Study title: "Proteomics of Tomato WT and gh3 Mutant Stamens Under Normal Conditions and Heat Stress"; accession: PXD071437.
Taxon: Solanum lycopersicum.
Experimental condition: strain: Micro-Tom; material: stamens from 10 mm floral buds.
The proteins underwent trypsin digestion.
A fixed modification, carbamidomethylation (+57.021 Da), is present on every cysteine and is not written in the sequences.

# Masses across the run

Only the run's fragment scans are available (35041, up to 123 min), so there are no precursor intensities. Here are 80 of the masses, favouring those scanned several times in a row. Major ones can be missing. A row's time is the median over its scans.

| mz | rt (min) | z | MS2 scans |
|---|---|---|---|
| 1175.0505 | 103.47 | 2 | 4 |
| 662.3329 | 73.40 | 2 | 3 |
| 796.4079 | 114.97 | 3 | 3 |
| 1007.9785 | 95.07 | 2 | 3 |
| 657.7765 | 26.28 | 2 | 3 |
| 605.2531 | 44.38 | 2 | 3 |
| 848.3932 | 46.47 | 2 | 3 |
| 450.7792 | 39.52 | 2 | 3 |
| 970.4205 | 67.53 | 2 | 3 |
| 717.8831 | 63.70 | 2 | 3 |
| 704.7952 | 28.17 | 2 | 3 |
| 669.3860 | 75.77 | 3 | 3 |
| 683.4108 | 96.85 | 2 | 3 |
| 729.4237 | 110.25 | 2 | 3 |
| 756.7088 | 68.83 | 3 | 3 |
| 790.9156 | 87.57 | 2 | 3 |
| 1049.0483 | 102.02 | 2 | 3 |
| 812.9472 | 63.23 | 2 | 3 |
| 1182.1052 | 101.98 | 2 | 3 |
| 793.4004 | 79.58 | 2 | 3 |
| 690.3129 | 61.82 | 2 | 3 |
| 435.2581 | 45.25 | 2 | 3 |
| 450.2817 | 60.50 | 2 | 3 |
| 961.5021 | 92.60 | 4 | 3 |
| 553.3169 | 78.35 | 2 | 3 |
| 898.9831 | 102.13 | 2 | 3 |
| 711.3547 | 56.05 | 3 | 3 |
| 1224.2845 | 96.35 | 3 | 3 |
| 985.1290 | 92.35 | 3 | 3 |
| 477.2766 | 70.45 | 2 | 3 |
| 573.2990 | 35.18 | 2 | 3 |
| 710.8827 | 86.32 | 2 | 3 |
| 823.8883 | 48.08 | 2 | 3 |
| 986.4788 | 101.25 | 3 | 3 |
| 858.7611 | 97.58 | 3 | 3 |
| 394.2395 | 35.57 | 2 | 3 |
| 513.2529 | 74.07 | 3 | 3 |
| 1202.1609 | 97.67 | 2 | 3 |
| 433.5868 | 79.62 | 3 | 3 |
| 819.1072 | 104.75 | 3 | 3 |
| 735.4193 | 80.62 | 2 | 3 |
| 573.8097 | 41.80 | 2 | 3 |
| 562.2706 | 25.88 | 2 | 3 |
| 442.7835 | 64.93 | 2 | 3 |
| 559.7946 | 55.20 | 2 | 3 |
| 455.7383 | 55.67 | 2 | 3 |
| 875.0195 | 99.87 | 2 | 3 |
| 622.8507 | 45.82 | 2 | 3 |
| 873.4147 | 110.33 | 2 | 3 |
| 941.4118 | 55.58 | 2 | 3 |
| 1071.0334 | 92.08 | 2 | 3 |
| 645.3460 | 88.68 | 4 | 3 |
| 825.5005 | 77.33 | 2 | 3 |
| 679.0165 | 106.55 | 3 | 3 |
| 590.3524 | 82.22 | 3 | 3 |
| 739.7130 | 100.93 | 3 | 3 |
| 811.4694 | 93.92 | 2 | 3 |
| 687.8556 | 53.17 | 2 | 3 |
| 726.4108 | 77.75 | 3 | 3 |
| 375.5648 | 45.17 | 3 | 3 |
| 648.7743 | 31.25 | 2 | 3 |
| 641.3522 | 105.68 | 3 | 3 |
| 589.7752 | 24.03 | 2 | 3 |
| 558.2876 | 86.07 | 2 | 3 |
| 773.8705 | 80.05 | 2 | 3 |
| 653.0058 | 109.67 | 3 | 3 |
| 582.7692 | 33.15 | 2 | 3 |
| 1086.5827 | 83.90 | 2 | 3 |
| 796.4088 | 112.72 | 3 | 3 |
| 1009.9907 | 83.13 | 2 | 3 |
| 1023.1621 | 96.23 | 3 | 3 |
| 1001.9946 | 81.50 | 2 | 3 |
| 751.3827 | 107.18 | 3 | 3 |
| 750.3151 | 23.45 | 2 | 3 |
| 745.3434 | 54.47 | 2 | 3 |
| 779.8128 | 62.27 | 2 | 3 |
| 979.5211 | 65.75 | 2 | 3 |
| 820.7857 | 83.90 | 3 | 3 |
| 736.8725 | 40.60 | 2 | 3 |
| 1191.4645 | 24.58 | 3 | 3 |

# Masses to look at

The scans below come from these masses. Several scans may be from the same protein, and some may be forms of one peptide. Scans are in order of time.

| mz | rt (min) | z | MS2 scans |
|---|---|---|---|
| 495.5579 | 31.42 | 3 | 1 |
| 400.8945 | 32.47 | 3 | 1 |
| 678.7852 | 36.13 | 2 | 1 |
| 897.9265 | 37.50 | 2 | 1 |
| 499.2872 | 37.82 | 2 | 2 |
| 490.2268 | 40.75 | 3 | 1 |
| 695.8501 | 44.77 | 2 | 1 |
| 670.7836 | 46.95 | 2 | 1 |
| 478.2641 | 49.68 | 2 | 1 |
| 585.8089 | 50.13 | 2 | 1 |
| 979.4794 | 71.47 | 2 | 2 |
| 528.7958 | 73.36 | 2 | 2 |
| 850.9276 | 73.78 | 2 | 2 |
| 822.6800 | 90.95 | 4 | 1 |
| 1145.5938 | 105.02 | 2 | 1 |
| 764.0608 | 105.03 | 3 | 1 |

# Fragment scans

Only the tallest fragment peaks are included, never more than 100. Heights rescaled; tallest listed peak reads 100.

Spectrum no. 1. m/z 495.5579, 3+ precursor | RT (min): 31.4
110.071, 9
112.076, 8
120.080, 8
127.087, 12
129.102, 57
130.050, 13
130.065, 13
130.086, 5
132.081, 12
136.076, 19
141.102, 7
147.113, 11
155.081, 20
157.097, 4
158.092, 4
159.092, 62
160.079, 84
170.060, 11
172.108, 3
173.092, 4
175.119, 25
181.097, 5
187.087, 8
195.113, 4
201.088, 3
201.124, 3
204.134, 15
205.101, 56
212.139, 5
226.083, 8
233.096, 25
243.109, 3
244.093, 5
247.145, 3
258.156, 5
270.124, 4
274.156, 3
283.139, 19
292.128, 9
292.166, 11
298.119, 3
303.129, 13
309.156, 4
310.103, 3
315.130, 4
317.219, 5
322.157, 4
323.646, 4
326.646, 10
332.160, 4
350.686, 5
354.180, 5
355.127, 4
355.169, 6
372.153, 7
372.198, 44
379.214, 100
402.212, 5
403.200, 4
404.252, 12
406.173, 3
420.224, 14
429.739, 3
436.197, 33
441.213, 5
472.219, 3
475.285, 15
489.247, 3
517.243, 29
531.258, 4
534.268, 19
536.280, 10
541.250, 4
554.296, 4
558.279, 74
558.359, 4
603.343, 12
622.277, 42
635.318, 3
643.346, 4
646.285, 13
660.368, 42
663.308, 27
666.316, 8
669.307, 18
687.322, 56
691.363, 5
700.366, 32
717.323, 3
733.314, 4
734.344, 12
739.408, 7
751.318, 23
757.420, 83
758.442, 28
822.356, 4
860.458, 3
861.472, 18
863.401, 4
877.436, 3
Candidates, best first:
- KYQNEAEWNM(+15.99)R	99%
Peaks accounted for: 136.076 = Imm-Y, 158.092 = y1-NH3, 159.092 = Imm-W, 175.119 = y1, 258.156 = y2-CH4SO, 274.156 = b2-H2O, 292.166 = b2, 303.129 = y4-NH3++, 315.130 = internal NEA, 322.157 = y2, 323.646 = b5-NH3++, 332.160 = b5++, 372.153 = internal QNE, 372.198 = y3-CH4SO, 402.212 = b3-H2O, 403.200 = b3-NH3, 406.173 = internal YQN, 420.224 = b3, 436.197 = y3, 517.243 = b4-NH3, 534.268 = b4, 558.279 = y4-CH4SO, 622.277 = y4, 635.318 = a5, 646.285 = b5-NH3, 663.308 = b5, 687.322 = y5-CH4SO, 717.323 = b6-NH3, 733.314 = y5-H2O, 734.344 = b6, 751.318 = y5, 822.356 = y6

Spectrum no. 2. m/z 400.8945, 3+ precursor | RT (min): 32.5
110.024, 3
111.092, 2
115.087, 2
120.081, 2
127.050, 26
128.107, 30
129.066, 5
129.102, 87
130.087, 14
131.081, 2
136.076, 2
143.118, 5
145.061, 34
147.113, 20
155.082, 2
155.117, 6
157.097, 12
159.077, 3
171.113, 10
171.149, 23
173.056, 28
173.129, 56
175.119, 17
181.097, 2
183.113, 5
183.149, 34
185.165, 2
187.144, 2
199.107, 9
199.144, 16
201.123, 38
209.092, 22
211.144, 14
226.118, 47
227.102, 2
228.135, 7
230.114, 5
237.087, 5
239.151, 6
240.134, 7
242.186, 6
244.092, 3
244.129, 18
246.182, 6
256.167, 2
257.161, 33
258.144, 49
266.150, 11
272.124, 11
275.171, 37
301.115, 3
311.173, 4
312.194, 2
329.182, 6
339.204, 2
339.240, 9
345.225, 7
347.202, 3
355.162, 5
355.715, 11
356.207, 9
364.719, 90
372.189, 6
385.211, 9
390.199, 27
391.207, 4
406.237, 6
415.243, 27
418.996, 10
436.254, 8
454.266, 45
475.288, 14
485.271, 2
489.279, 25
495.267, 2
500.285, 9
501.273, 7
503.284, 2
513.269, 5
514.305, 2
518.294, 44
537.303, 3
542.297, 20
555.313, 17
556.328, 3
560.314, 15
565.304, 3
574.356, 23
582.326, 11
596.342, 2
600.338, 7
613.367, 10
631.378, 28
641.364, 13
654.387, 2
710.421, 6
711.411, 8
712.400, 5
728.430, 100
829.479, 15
Candidates, best first:
- DGVVTPIKDQK via the M+1 peak	99%
Peaks accounted for: 129.102 = y1-H2O, 130.087 = y1-NH3, 145.061 = a2, 147.113 = y1, 157.097 = internal GV, 171.113 = internal TP-CO, 171.149 = internal VV-CO, 173.056 = b2, 173.129 = internal VT-CO, 181.097 = internal TP-H2O, 183.113 = internal VT-H2O, 183.149 = internal PI-CO, 199.107 = internal TP, 199.144 = internal VV, 201.123 = internal VT, 211.144 = internal PI, 242.186 = internal IK, 244.092 = internal DQ, 244.129 = a3, 256.167 = internal GVV, 257.161 = y2-H2O, 258.144 = y2-NH3, 272.124 = b3, 275.171 = y2, 312.194 = internal TPI, 339.240 = internal PIK, 355.715 = y6-H2O++, 356.207 = y6-NH3++, 364.719 = y6++, 372.189 = y3-H2O, 390.199 = y3, 406.237 = y7-H2O++, 415.243 = y7++, 454.266 = internal PIKD, 485.271 = internal IKDQ, 500.285 = y4-H2O, 518.294 = y4, 582.326 = internal PIKDQ, 600.338 = parent++, 613.367 = y5-H2O, 631.378 = y5, 710.421 = y6-H2O, 711.411 = y6-NH3, 728.430 = y6, 829.479 = y7

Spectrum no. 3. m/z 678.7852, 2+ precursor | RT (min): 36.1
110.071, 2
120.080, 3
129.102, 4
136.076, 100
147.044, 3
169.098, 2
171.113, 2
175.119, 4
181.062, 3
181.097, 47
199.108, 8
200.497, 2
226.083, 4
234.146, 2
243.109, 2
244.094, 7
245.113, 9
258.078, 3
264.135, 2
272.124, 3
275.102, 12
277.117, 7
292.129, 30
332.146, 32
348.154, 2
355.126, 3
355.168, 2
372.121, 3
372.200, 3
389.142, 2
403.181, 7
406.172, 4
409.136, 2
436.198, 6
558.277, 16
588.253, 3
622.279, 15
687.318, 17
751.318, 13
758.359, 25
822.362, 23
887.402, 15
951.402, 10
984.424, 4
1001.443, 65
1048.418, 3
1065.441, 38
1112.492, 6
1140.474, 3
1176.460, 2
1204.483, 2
Relative to scan 1, this peptide measures about 128.10 Da lighter. The peaks in common include scan 1's y1, y3, y4, y5 and y6. Moved by the same mass: that scan's b3 to 292.129 (b2 here), b4 to 406.172 (b3 here).
Candidates, best first:
- YQNEAEWNM(+15.99)R	99%
Peaks accounted for: 136.076 = Imm-Y, 175.119 = y1, 226.083 = internal NE-H2O, 243.109 = internal QN, 244.094 = internal NE, 264.135 = a2, 275.102 = b2-NH3, 292.129 = b2, 372.200 = y3-CH4SO, 389.142 = b3-NH3, 406.172 = b3, 436.198 = y3, 558.277 = y4-CH4SO, 622.279 = y4, 687.318 = y5-CH4SO, 751.318 = y5, 758.359 = y6-CH4SO, 822.362 = y6, 887.402 = y7-CH4SO, 951.402 = y7, 1001.443 = y8-CH4SO, 1048.418 = y8-NH3, 1065.441 = y8, 1176.460 = y9-NH3

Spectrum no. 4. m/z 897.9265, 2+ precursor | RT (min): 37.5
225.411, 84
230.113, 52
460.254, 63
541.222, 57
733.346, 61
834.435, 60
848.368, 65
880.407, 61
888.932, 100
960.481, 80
Candidates, best first:
- QTDVDYLNEEKGQQK	60%
- anything else	40%
Peaks accounted for: 230.113 = b2, 460.254 = y4, 541.222 = b5-H2O, 888.932 = parent-H2O++, 960.481 = y8

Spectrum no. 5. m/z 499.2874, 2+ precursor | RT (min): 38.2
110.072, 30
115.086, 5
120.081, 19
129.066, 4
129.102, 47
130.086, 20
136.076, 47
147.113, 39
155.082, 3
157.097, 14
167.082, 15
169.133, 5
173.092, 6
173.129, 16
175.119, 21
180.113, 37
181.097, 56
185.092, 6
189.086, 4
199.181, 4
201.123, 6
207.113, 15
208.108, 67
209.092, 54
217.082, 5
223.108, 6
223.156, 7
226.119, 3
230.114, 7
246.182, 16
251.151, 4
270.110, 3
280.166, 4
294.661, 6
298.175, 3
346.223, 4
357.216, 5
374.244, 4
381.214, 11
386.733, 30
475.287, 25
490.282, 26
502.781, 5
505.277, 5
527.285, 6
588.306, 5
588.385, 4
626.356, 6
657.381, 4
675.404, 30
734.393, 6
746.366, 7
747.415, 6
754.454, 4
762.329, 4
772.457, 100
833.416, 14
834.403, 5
Candidates, best first:
- QPPSLTQVK	99%
Peaks accounted for: 129.102 = y1-H2O, 130.086 = y1-NH3, 147.113 = y1, 157.097 = internal PS-CO, 167.082 = internal PS-H2O, 173.129 = internal SL-CO, 185.092 = internal PS, 201.123 = internal SL, 208.108 = b2-H2O, 209.092 = b2-NH3, 226.119 = b2, 230.114 = internal TQ, 246.182 = y2, 280.166 = internal PSL-H2O, 298.175 = internal PSL, 357.216 = y3-NH3, 374.244 = y3, 386.733 = y7++, 475.287 = y4, 490.282 = parent-H2O++, 505.277 = b5-H2O, 527.285 = internal PSLTQ, 675.404 = y6, 754.454 = y7-H2O, 772.457 = y7

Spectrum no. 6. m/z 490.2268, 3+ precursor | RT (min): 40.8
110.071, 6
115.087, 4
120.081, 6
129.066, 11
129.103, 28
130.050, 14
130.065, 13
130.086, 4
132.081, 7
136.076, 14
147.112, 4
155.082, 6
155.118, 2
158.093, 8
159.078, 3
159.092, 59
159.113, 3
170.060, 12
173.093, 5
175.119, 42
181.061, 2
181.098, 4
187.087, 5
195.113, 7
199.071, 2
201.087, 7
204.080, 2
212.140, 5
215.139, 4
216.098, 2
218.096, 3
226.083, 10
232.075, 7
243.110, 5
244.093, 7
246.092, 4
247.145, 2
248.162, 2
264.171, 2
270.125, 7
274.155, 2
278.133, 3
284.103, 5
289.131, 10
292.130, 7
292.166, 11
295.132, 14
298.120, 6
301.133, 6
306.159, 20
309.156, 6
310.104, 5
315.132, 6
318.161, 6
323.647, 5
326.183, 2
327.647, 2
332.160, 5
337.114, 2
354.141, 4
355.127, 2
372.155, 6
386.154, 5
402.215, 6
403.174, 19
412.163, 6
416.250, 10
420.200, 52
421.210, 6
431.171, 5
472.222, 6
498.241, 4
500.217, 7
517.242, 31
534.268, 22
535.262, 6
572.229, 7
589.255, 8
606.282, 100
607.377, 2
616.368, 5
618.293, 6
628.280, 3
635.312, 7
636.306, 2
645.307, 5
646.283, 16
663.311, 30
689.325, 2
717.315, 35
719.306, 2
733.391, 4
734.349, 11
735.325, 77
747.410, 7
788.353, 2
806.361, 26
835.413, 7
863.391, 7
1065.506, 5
Relative to scan 1, the neutral mass is about 15.99 Da lighter. The peaks in common include that scan's b2, b4, b5, b5++, b6 and y1. Shifted by that mass: scan 1's y2 to 306.159, y3 to 420.200, y4 to 606.282, y5 to 735.325, y6 to 806.361.
Candidates, best first:
- KYQNEAEWNMR	99%
Peaks accounted for: 136.076 = Imm-Y, 158.093 = y1-NH3, 159.092 = Imm-W, 173.093 = internal EA-CO, 175.119 = y1, 201.087 = internal EA, 216.098 = internal NE-CO, 218.096 = internal NM-CO, 226.083 = internal NE-H2O, 243.110 = internal QN, 244.093 = internal NE, 246.092 = internal NM, 264.171 = a2, 274.155 = b2-H2O, 289.131 = y2-NH3, 292.130 = internal YQ, 292.166 = b2, 295.132 = y4-NH3++, 306.159 = y2, 315.132 = internal NEA, 323.647 = b5-NH3++, 332.160 = b5++, 354.141 = internal QNE-H2O, 372.155 = internal QNE, 402.215 = b3-H2O, 403.174 = y3-NH3, 420.200 = y3, 517.242 = b4-NH3, 534.268 = b4, 589.255 = y9++, 606.282 = y4, 635.312 = a5, 646.283 = b5-NH3, 663.311 = b5, 717.315 = b6-NH3, 734.349 = b6, 735.325 = y5, 788.353 = y6-H2O, 806.361 = y6, 863.391 = b7

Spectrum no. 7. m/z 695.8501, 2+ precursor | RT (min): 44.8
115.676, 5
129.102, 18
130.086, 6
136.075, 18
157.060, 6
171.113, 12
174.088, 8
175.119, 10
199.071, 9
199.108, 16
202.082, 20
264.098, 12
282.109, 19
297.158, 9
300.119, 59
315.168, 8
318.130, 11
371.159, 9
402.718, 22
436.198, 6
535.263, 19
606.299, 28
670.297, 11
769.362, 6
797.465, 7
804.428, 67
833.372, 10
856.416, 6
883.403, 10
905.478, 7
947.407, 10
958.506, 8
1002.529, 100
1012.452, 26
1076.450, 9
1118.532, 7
Candidates, best first:
- ESTAPTPSMTQIK	90%
Peaks accounted for: 129.102 = y1-H2O, 130.086 = y1-NH3, 171.113 = internal PT-CO, 199.071 = b2-H2O, 199.108 = internal PT, 300.119 = b3-H2O, 318.130 = b3, 371.159 = b4-H2O, 402.718 = y7++, 804.428 = y7, 905.478 = y8, 1002.529 = y9
Likely interfering peptide: NSLENYAYNM(+15.99)R, 2+, precursor 695.80. Ions: 175.119 = y1, 202.082 = b2, 315.168 = b3, 436.198 = y3, 670.297 = y5, 947.407 = y7, 1076.450 = y8

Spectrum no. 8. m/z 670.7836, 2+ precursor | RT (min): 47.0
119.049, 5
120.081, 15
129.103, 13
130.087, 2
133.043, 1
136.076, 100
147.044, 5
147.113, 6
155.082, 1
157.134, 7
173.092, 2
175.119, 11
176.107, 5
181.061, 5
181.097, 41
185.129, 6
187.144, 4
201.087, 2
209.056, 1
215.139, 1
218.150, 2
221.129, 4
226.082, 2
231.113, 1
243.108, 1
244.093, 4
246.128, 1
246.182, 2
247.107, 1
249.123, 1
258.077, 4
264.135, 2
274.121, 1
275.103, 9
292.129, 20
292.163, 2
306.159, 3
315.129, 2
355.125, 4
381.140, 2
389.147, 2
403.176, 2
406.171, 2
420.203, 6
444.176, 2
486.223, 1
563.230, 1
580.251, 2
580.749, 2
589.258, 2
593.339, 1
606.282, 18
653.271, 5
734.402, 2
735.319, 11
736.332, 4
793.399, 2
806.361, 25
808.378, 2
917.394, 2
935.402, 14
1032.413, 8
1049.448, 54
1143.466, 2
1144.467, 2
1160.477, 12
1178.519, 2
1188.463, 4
Compared with scan 3, the neutral mass is about 16.00 Da lighter. Shared peaks include that scan's b2, b3 and y1. Shifted by that mass: that scan's y3 to 420.203, y4 to 606.282, y5 to 735.319, y6 to 806.361, y7 to 935.402.
Candidates, best first:
- YQNEAEWNMR	90%
Peaks accounted for: 136.076 = Imm-Y, 173.092 = internal EA-CO, 175.119 = y1, 201.087 = internal EA, 226.082 = internal NE-H2O, 243.108 = internal QN, 244.093 = internal NE, 264.135 = a2, 274.121 = b2-H2O, 275.103 = b2-NH3, 292.129 = b2, 306.159 = y2, 315.129 = internal NEA, 389.147 = b3-NH3, 403.176 = y3-NH3, 406.171 = b3, 420.203 = y3, 444.176 = internal NEAE, 580.251 = y9-H2O++, 580.749 = y9-NH3++, 589.258 = y9++, 606.282 = y4, 735.319 = y5, 806.361 = y6, 917.394 = y7-H2O, 935.402 = y7, 1032.413 = y8-NH3, 1049.448 = y8, 1160.477 = y9-NH3

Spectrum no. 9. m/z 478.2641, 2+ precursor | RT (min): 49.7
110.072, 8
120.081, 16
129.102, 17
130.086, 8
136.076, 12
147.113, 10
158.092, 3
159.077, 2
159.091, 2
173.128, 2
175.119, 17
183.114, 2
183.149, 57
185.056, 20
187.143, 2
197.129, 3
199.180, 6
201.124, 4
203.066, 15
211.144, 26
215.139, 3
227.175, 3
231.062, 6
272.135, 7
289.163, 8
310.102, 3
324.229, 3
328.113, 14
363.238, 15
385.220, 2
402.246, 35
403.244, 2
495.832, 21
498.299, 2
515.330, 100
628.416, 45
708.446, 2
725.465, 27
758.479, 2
Candidates, best first:
- DDPIILNR	99%
Peaks accounted for: 158.092 = y1-NH3, 175.119 = y1, 183.149 = internal PI-CO, 199.180 = internal II-CO, 203.066 = a2, 211.144 = internal PI, 227.175 = internal II, 231.062 = b2, 272.135 = y2-NH3, 289.163 = y2, 310.102 = b3-H2O, 324.229 = internal PII, 328.113 = b3, 363.238 = y6++, 385.220 = y3-NH3, 402.246 = y3, 498.299 = y4-NH3, 515.330 = y4, 628.416 = y5, 708.446 = y6-NH3, 725.465 = y6

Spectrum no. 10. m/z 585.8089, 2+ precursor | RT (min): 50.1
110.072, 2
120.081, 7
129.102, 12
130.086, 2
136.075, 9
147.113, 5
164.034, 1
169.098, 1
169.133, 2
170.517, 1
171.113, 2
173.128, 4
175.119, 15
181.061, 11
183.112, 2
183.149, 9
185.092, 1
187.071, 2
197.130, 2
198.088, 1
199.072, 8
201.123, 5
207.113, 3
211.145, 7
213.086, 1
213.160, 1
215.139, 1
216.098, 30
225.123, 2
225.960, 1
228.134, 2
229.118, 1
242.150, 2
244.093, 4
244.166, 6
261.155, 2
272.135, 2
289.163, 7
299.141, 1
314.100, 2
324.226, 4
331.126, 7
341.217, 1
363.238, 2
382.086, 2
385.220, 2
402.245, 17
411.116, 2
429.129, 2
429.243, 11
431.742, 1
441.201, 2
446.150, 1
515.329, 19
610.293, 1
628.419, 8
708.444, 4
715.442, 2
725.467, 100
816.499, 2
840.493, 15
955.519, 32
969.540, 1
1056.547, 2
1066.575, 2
Against scan 9, this peptide measures about 215.09 Da heavier. Shared peaks include that scan's y1, y2, y3, y4, y5, y6 and y6++. Moved by the same mass: scan 9's b2 to 446.150 (b4 here).
Candidates, best first:
- SQDDPIILNR	99%
Peaks accounted for: 175.119 = y1, 183.149 = internal PI-CO, 185.092 = internal DP-CO, 198.088 = b2-H2O, 199.072 = b2-NH3, 211.145 = internal PI, 213.086 = internal DP, 216.098 = b2, 228.134 = internal LN, 244.093 = internal QD, 272.135 = y2-NH3, 289.163 = y2, 314.100 = b3-NH3, 324.226 = internal PII, 331.126 = b3, 341.217 = internal ILN, 363.238 = y6++, 385.220 = y3-NH3, 402.245 = y3, 429.129 = b4-NH3, 441.201 = internal DDPI, 446.150 = b4, 515.329 = y4, 628.419 = y5, 708.444 = y6-NH3, 725.467 = y6, 840.493 = y7, 955.519 = y8

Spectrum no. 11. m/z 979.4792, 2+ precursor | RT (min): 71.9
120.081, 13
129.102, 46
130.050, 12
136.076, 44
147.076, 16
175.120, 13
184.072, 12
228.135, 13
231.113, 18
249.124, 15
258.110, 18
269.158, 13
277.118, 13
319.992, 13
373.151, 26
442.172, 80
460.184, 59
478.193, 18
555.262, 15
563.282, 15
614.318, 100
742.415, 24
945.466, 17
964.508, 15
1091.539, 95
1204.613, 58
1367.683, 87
Candidates, best first:
- EFNSIYLGYEKPIQEQ	99%
Peaks accounted for: 120.081 = Imm-F, 130.050 = y1-NH3, 136.076 = Imm-Y, 147.076 = y1, 249.124 = a2, 258.110 = y2-H2O, 277.118 = b2, 373.151 = b3-H2O, 460.184 = b4-H2O, 478.193 = b4, 614.318 = y5, 742.415 = y6, 1091.539 = y9, 1204.613 = y10, 1367.683 = y11

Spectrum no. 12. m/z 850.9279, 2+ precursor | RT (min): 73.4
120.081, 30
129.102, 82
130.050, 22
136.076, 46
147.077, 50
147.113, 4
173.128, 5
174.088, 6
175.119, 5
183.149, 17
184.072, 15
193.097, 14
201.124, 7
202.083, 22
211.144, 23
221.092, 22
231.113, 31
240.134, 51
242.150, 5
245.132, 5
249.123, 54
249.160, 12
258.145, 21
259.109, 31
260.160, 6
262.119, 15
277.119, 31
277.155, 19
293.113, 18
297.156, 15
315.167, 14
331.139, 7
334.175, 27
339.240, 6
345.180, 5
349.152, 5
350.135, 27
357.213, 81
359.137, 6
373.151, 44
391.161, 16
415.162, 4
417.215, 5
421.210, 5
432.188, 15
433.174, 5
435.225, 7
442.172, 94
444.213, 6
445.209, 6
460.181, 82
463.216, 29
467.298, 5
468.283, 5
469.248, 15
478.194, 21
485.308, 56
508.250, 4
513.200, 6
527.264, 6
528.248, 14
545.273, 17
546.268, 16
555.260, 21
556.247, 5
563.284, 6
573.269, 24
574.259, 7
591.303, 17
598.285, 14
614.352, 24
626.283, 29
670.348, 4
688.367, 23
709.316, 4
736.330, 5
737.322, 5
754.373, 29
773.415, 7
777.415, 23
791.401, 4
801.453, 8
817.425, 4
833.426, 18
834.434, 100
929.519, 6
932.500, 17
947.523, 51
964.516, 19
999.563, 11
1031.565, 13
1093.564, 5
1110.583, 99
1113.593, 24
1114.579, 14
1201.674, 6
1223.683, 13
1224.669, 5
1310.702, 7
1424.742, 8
Relative to scan 11, the neutral mass is about 257.10 Da lighter. Shared peaks include scan 11's b2, b4 and y1. Moved by the same mass: scan 11's y5 to 357.213 (y3 here), y6 to 485.308 (y4 here), y9 to 834.434 (y7 here), y10 to 947.523 (y8 here), y11 to 1110.583 (y9 here).
Candidates, best first:
- EFNSIYLGYEKPIQ	99%
Peaks accounted for: 120.081 = Imm-F, 130.050 = y1-NH3, 136.076 = Imm-Y, 147.077 = y1, 173.128 = internal SI-CO, 174.088 = internal NS-CO, 183.149 = internal PI-CO, 184.072 = internal NS-H2O, 193.097 = internal GY-CO, 201.124 = internal SI, 202.083 = internal NS, 211.144 = internal PI, 221.092 = internal GY, 240.134 = internal EK-H2O, 242.150 = y2-H2O, 249.123 = a2, 249.160 = internal IY-CO, 258.145 = internal EK, 259.109 = b2-H2O, 260.160 = y2, 262.119 = internal FN, 277.119 = b2, 277.155 = internal IY, 293.113 = internal YE, 297.156 = internal NSI-H2O, 315.167 = internal NSI, 331.139 = internal FNS-H2O, 334.175 = internal YLG, 339.240 = internal KPI, 349.152 = internal FNS, 350.135 = internal GYE, 357.213 = y3, 373.151 = b3-H2O, 391.161 = b3, 421.210 = internal YEK, 460.181 = b4-H2O, 463.216 = internal LGYE, 467.298 = y4-H2O, 468.283 = y4-NH3, 478.194 = b4, 485.308 = y4, 573.269 = b5-H2O, 614.352 = y5, 736.330 = b6-H2O, 737.322 = b6-NH3, 777.415 = y6, 834.434 = y7, 947.523 = y8, 1093.564 = y9-NH3, 1110.583 = y9, 1310.702 = y11, 1424.742 = y12

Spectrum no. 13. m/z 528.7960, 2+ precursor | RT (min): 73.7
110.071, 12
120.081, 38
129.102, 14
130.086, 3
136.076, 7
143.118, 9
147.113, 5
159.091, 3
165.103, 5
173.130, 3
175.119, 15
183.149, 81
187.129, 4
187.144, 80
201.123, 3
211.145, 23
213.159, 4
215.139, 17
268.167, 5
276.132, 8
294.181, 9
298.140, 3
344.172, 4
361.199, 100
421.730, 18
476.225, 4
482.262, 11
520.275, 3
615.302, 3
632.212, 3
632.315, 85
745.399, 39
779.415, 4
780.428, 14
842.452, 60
Candidates, best first:
- TLPIGVDWR	99%
Peaks accounted for: 159.091 = Imm-W, 175.119 = y1, 183.149 = internal LP-CO, 187.144 = a2, 211.145 = internal LP, 215.139 = b2, 268.167 = internal PIG, 294.181 = b3-H2O, 344.172 = y2-NH3, 361.199 = y2, 421.730 = y7++, 476.225 = y3, 482.262 = internal PIGVD, 632.315 = y5, 745.399 = y6, 842.452 = y7

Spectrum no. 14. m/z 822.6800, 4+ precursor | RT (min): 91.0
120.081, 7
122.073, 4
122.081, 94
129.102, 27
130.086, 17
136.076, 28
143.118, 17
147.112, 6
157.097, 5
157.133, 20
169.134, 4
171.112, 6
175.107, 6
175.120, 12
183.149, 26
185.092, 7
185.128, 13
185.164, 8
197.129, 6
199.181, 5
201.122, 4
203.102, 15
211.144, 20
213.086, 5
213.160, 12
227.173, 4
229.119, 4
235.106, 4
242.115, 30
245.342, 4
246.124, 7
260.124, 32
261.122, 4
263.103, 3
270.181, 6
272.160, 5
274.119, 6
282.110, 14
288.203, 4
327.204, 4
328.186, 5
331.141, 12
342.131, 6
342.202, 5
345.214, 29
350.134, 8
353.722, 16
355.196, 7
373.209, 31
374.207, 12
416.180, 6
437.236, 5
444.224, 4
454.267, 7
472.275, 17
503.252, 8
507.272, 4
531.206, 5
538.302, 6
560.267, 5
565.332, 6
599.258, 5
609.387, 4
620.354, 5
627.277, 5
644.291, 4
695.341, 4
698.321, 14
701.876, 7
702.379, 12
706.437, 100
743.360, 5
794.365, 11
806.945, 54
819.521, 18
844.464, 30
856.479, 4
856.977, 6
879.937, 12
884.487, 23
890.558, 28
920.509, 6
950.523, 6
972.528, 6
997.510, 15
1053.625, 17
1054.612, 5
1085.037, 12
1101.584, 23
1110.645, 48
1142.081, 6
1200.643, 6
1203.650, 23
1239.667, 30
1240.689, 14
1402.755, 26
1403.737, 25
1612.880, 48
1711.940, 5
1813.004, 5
Candidates, best first: none found

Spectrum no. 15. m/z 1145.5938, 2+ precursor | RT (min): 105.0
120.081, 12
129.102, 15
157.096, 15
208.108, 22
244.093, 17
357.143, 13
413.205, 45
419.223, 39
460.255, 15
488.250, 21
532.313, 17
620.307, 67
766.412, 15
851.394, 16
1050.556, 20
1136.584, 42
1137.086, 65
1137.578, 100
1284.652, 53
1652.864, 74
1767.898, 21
Candidates, best first:
- QPPSIDPSALFSGGGISFLTGNK	90%
Peaks accounted for: 120.081 = Imm-F, 129.102 = y1-H2O, 208.108 = b2-H2O, 413.205 = internal PSID, 419.223 = y4, 532.313 = y5, 620.307 = b6-H2O, 766.412 = y7, 1050.556 = y11, 1136.584 = parent-H2O++, 1137.086 = parent-NH3++, 1137.578 = y12, 1284.652 = y13, 1652.864 = y17, 1767.898 = y18

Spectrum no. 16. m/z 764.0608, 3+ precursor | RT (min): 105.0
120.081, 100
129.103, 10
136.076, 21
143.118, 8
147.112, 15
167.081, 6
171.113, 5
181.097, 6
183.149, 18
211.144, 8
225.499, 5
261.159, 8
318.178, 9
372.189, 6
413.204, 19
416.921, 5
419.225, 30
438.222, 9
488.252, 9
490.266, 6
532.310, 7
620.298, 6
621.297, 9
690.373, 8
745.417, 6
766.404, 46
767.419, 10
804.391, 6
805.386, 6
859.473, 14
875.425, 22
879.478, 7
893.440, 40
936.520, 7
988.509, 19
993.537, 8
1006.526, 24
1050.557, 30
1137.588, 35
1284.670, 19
The same neutral mass as scan 15, at another charge and at about the same time. Shared peaks include that scan's y4, y5, y7, y11, y12 and y13.
Candidates, best first:
- QPPSIDPSALFSGGGISFLTGNK	99%
Peaks accounted for: 120.081 = Imm-F, 129.103 = y1-H2O, 143.118 = internal GI-CO, 147.112 = y1, 171.113 = internal GI, 261.159 = y2, 318.178 = y3, 413.204 = internal PSID, 419.225 = y4, 532.310 = y5, 620.298 = b6-H2O, 621.297 = b6-NH3, 690.373 = y14-H2O++, 766.404 = y7, 804.391 = b8-H2O, 805.386 = b8-NH3, 875.425 = b9-H2O, 879.478 = y8, 893.440 = b9, 936.520 = y9, 988.509 = b10-H2O, 993.537 = y10, 1006.526 = b10, 1050.557 = y11, 1137.588 = y12, 1284.670 = y13

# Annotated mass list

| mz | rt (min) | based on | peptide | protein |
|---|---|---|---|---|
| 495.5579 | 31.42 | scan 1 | KYQNEAEWNM(+15.99)R | Cysteine protease (A0A3Q7HEI9) |
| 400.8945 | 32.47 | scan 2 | DGVVTPIKDQK via the M+1 peak | Cysteine protease (A0A3Q7HEI9) |
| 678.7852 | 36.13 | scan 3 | YQNEAEWNM(+15.99)R | Cysteine protease (A0A3Q7HEI9) |
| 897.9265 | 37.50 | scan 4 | QTDVDYLNEEKGQQK (uncertain) | protein-serine/threonine phosphatase (A0A3Q7G6Z5), if the peptide is right |
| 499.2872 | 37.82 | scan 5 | QPPSLTQVK | protein-serine/threonine phosphatase (A0A3Q7G6Z5) |
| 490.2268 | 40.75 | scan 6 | KYQNEAEWNMR | Cysteine protease (A0A3Q7HEI9) |
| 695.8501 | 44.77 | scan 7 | ESTAPTPSMTQIK | protein-serine/threonine phosphatase (A0A3Q7G6Z5) |
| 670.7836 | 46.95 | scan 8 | YQNEAEWNMR | Cysteine protease (A0A3Q7HEI9) |
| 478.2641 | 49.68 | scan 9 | DDPIILNR | Cysteine protease (A0A3Q7HEI9) |
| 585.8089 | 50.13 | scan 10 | SQDDPIILNR | Cysteine protease (A0A3Q7HEI9) |
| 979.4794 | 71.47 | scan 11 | EFNSIYLGYEKPIQEQ | Cysteine protease (A0A3Q7HEI9) |
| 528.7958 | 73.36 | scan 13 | TLPIGVDWR | Cysteine protease (A0A3Q7HEI9) |
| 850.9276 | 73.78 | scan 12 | EFNSIYLGYEKPIQ | Cysteine protease (A0A3Q7HEI9) |
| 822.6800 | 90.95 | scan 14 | unassigned | - |
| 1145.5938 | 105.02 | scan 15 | QPPSIDPSALFSGGGISFLTGNK | protein-serine/threonine phosphatase (A0A3Q7G6Z5) |
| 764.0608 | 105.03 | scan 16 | QPPSIDPSALFSGGGISFLTGNK | protein-serine/threonine phosphatase (A0A3Q7G6Z5) |

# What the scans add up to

- Scans 1, 2, 3, 6, 8, 9, 10, 11, 12 and 13: 8 peptides of Cysteine protease (LOC101257785, A0A3Q7HEI9). These scans cover residues 26-35, 46-56, 91-106, 119-127 and 129-139 of its 342 residues.
- Scans 5, 7, 15 and 16: 3 peptides of protein-serine/threonine phosphatase (LOC101256968, A0A3Q7G6Z5). These scans cover residues 38-59 and 78-100 of its 353 residues. Scan 4 may belong here too.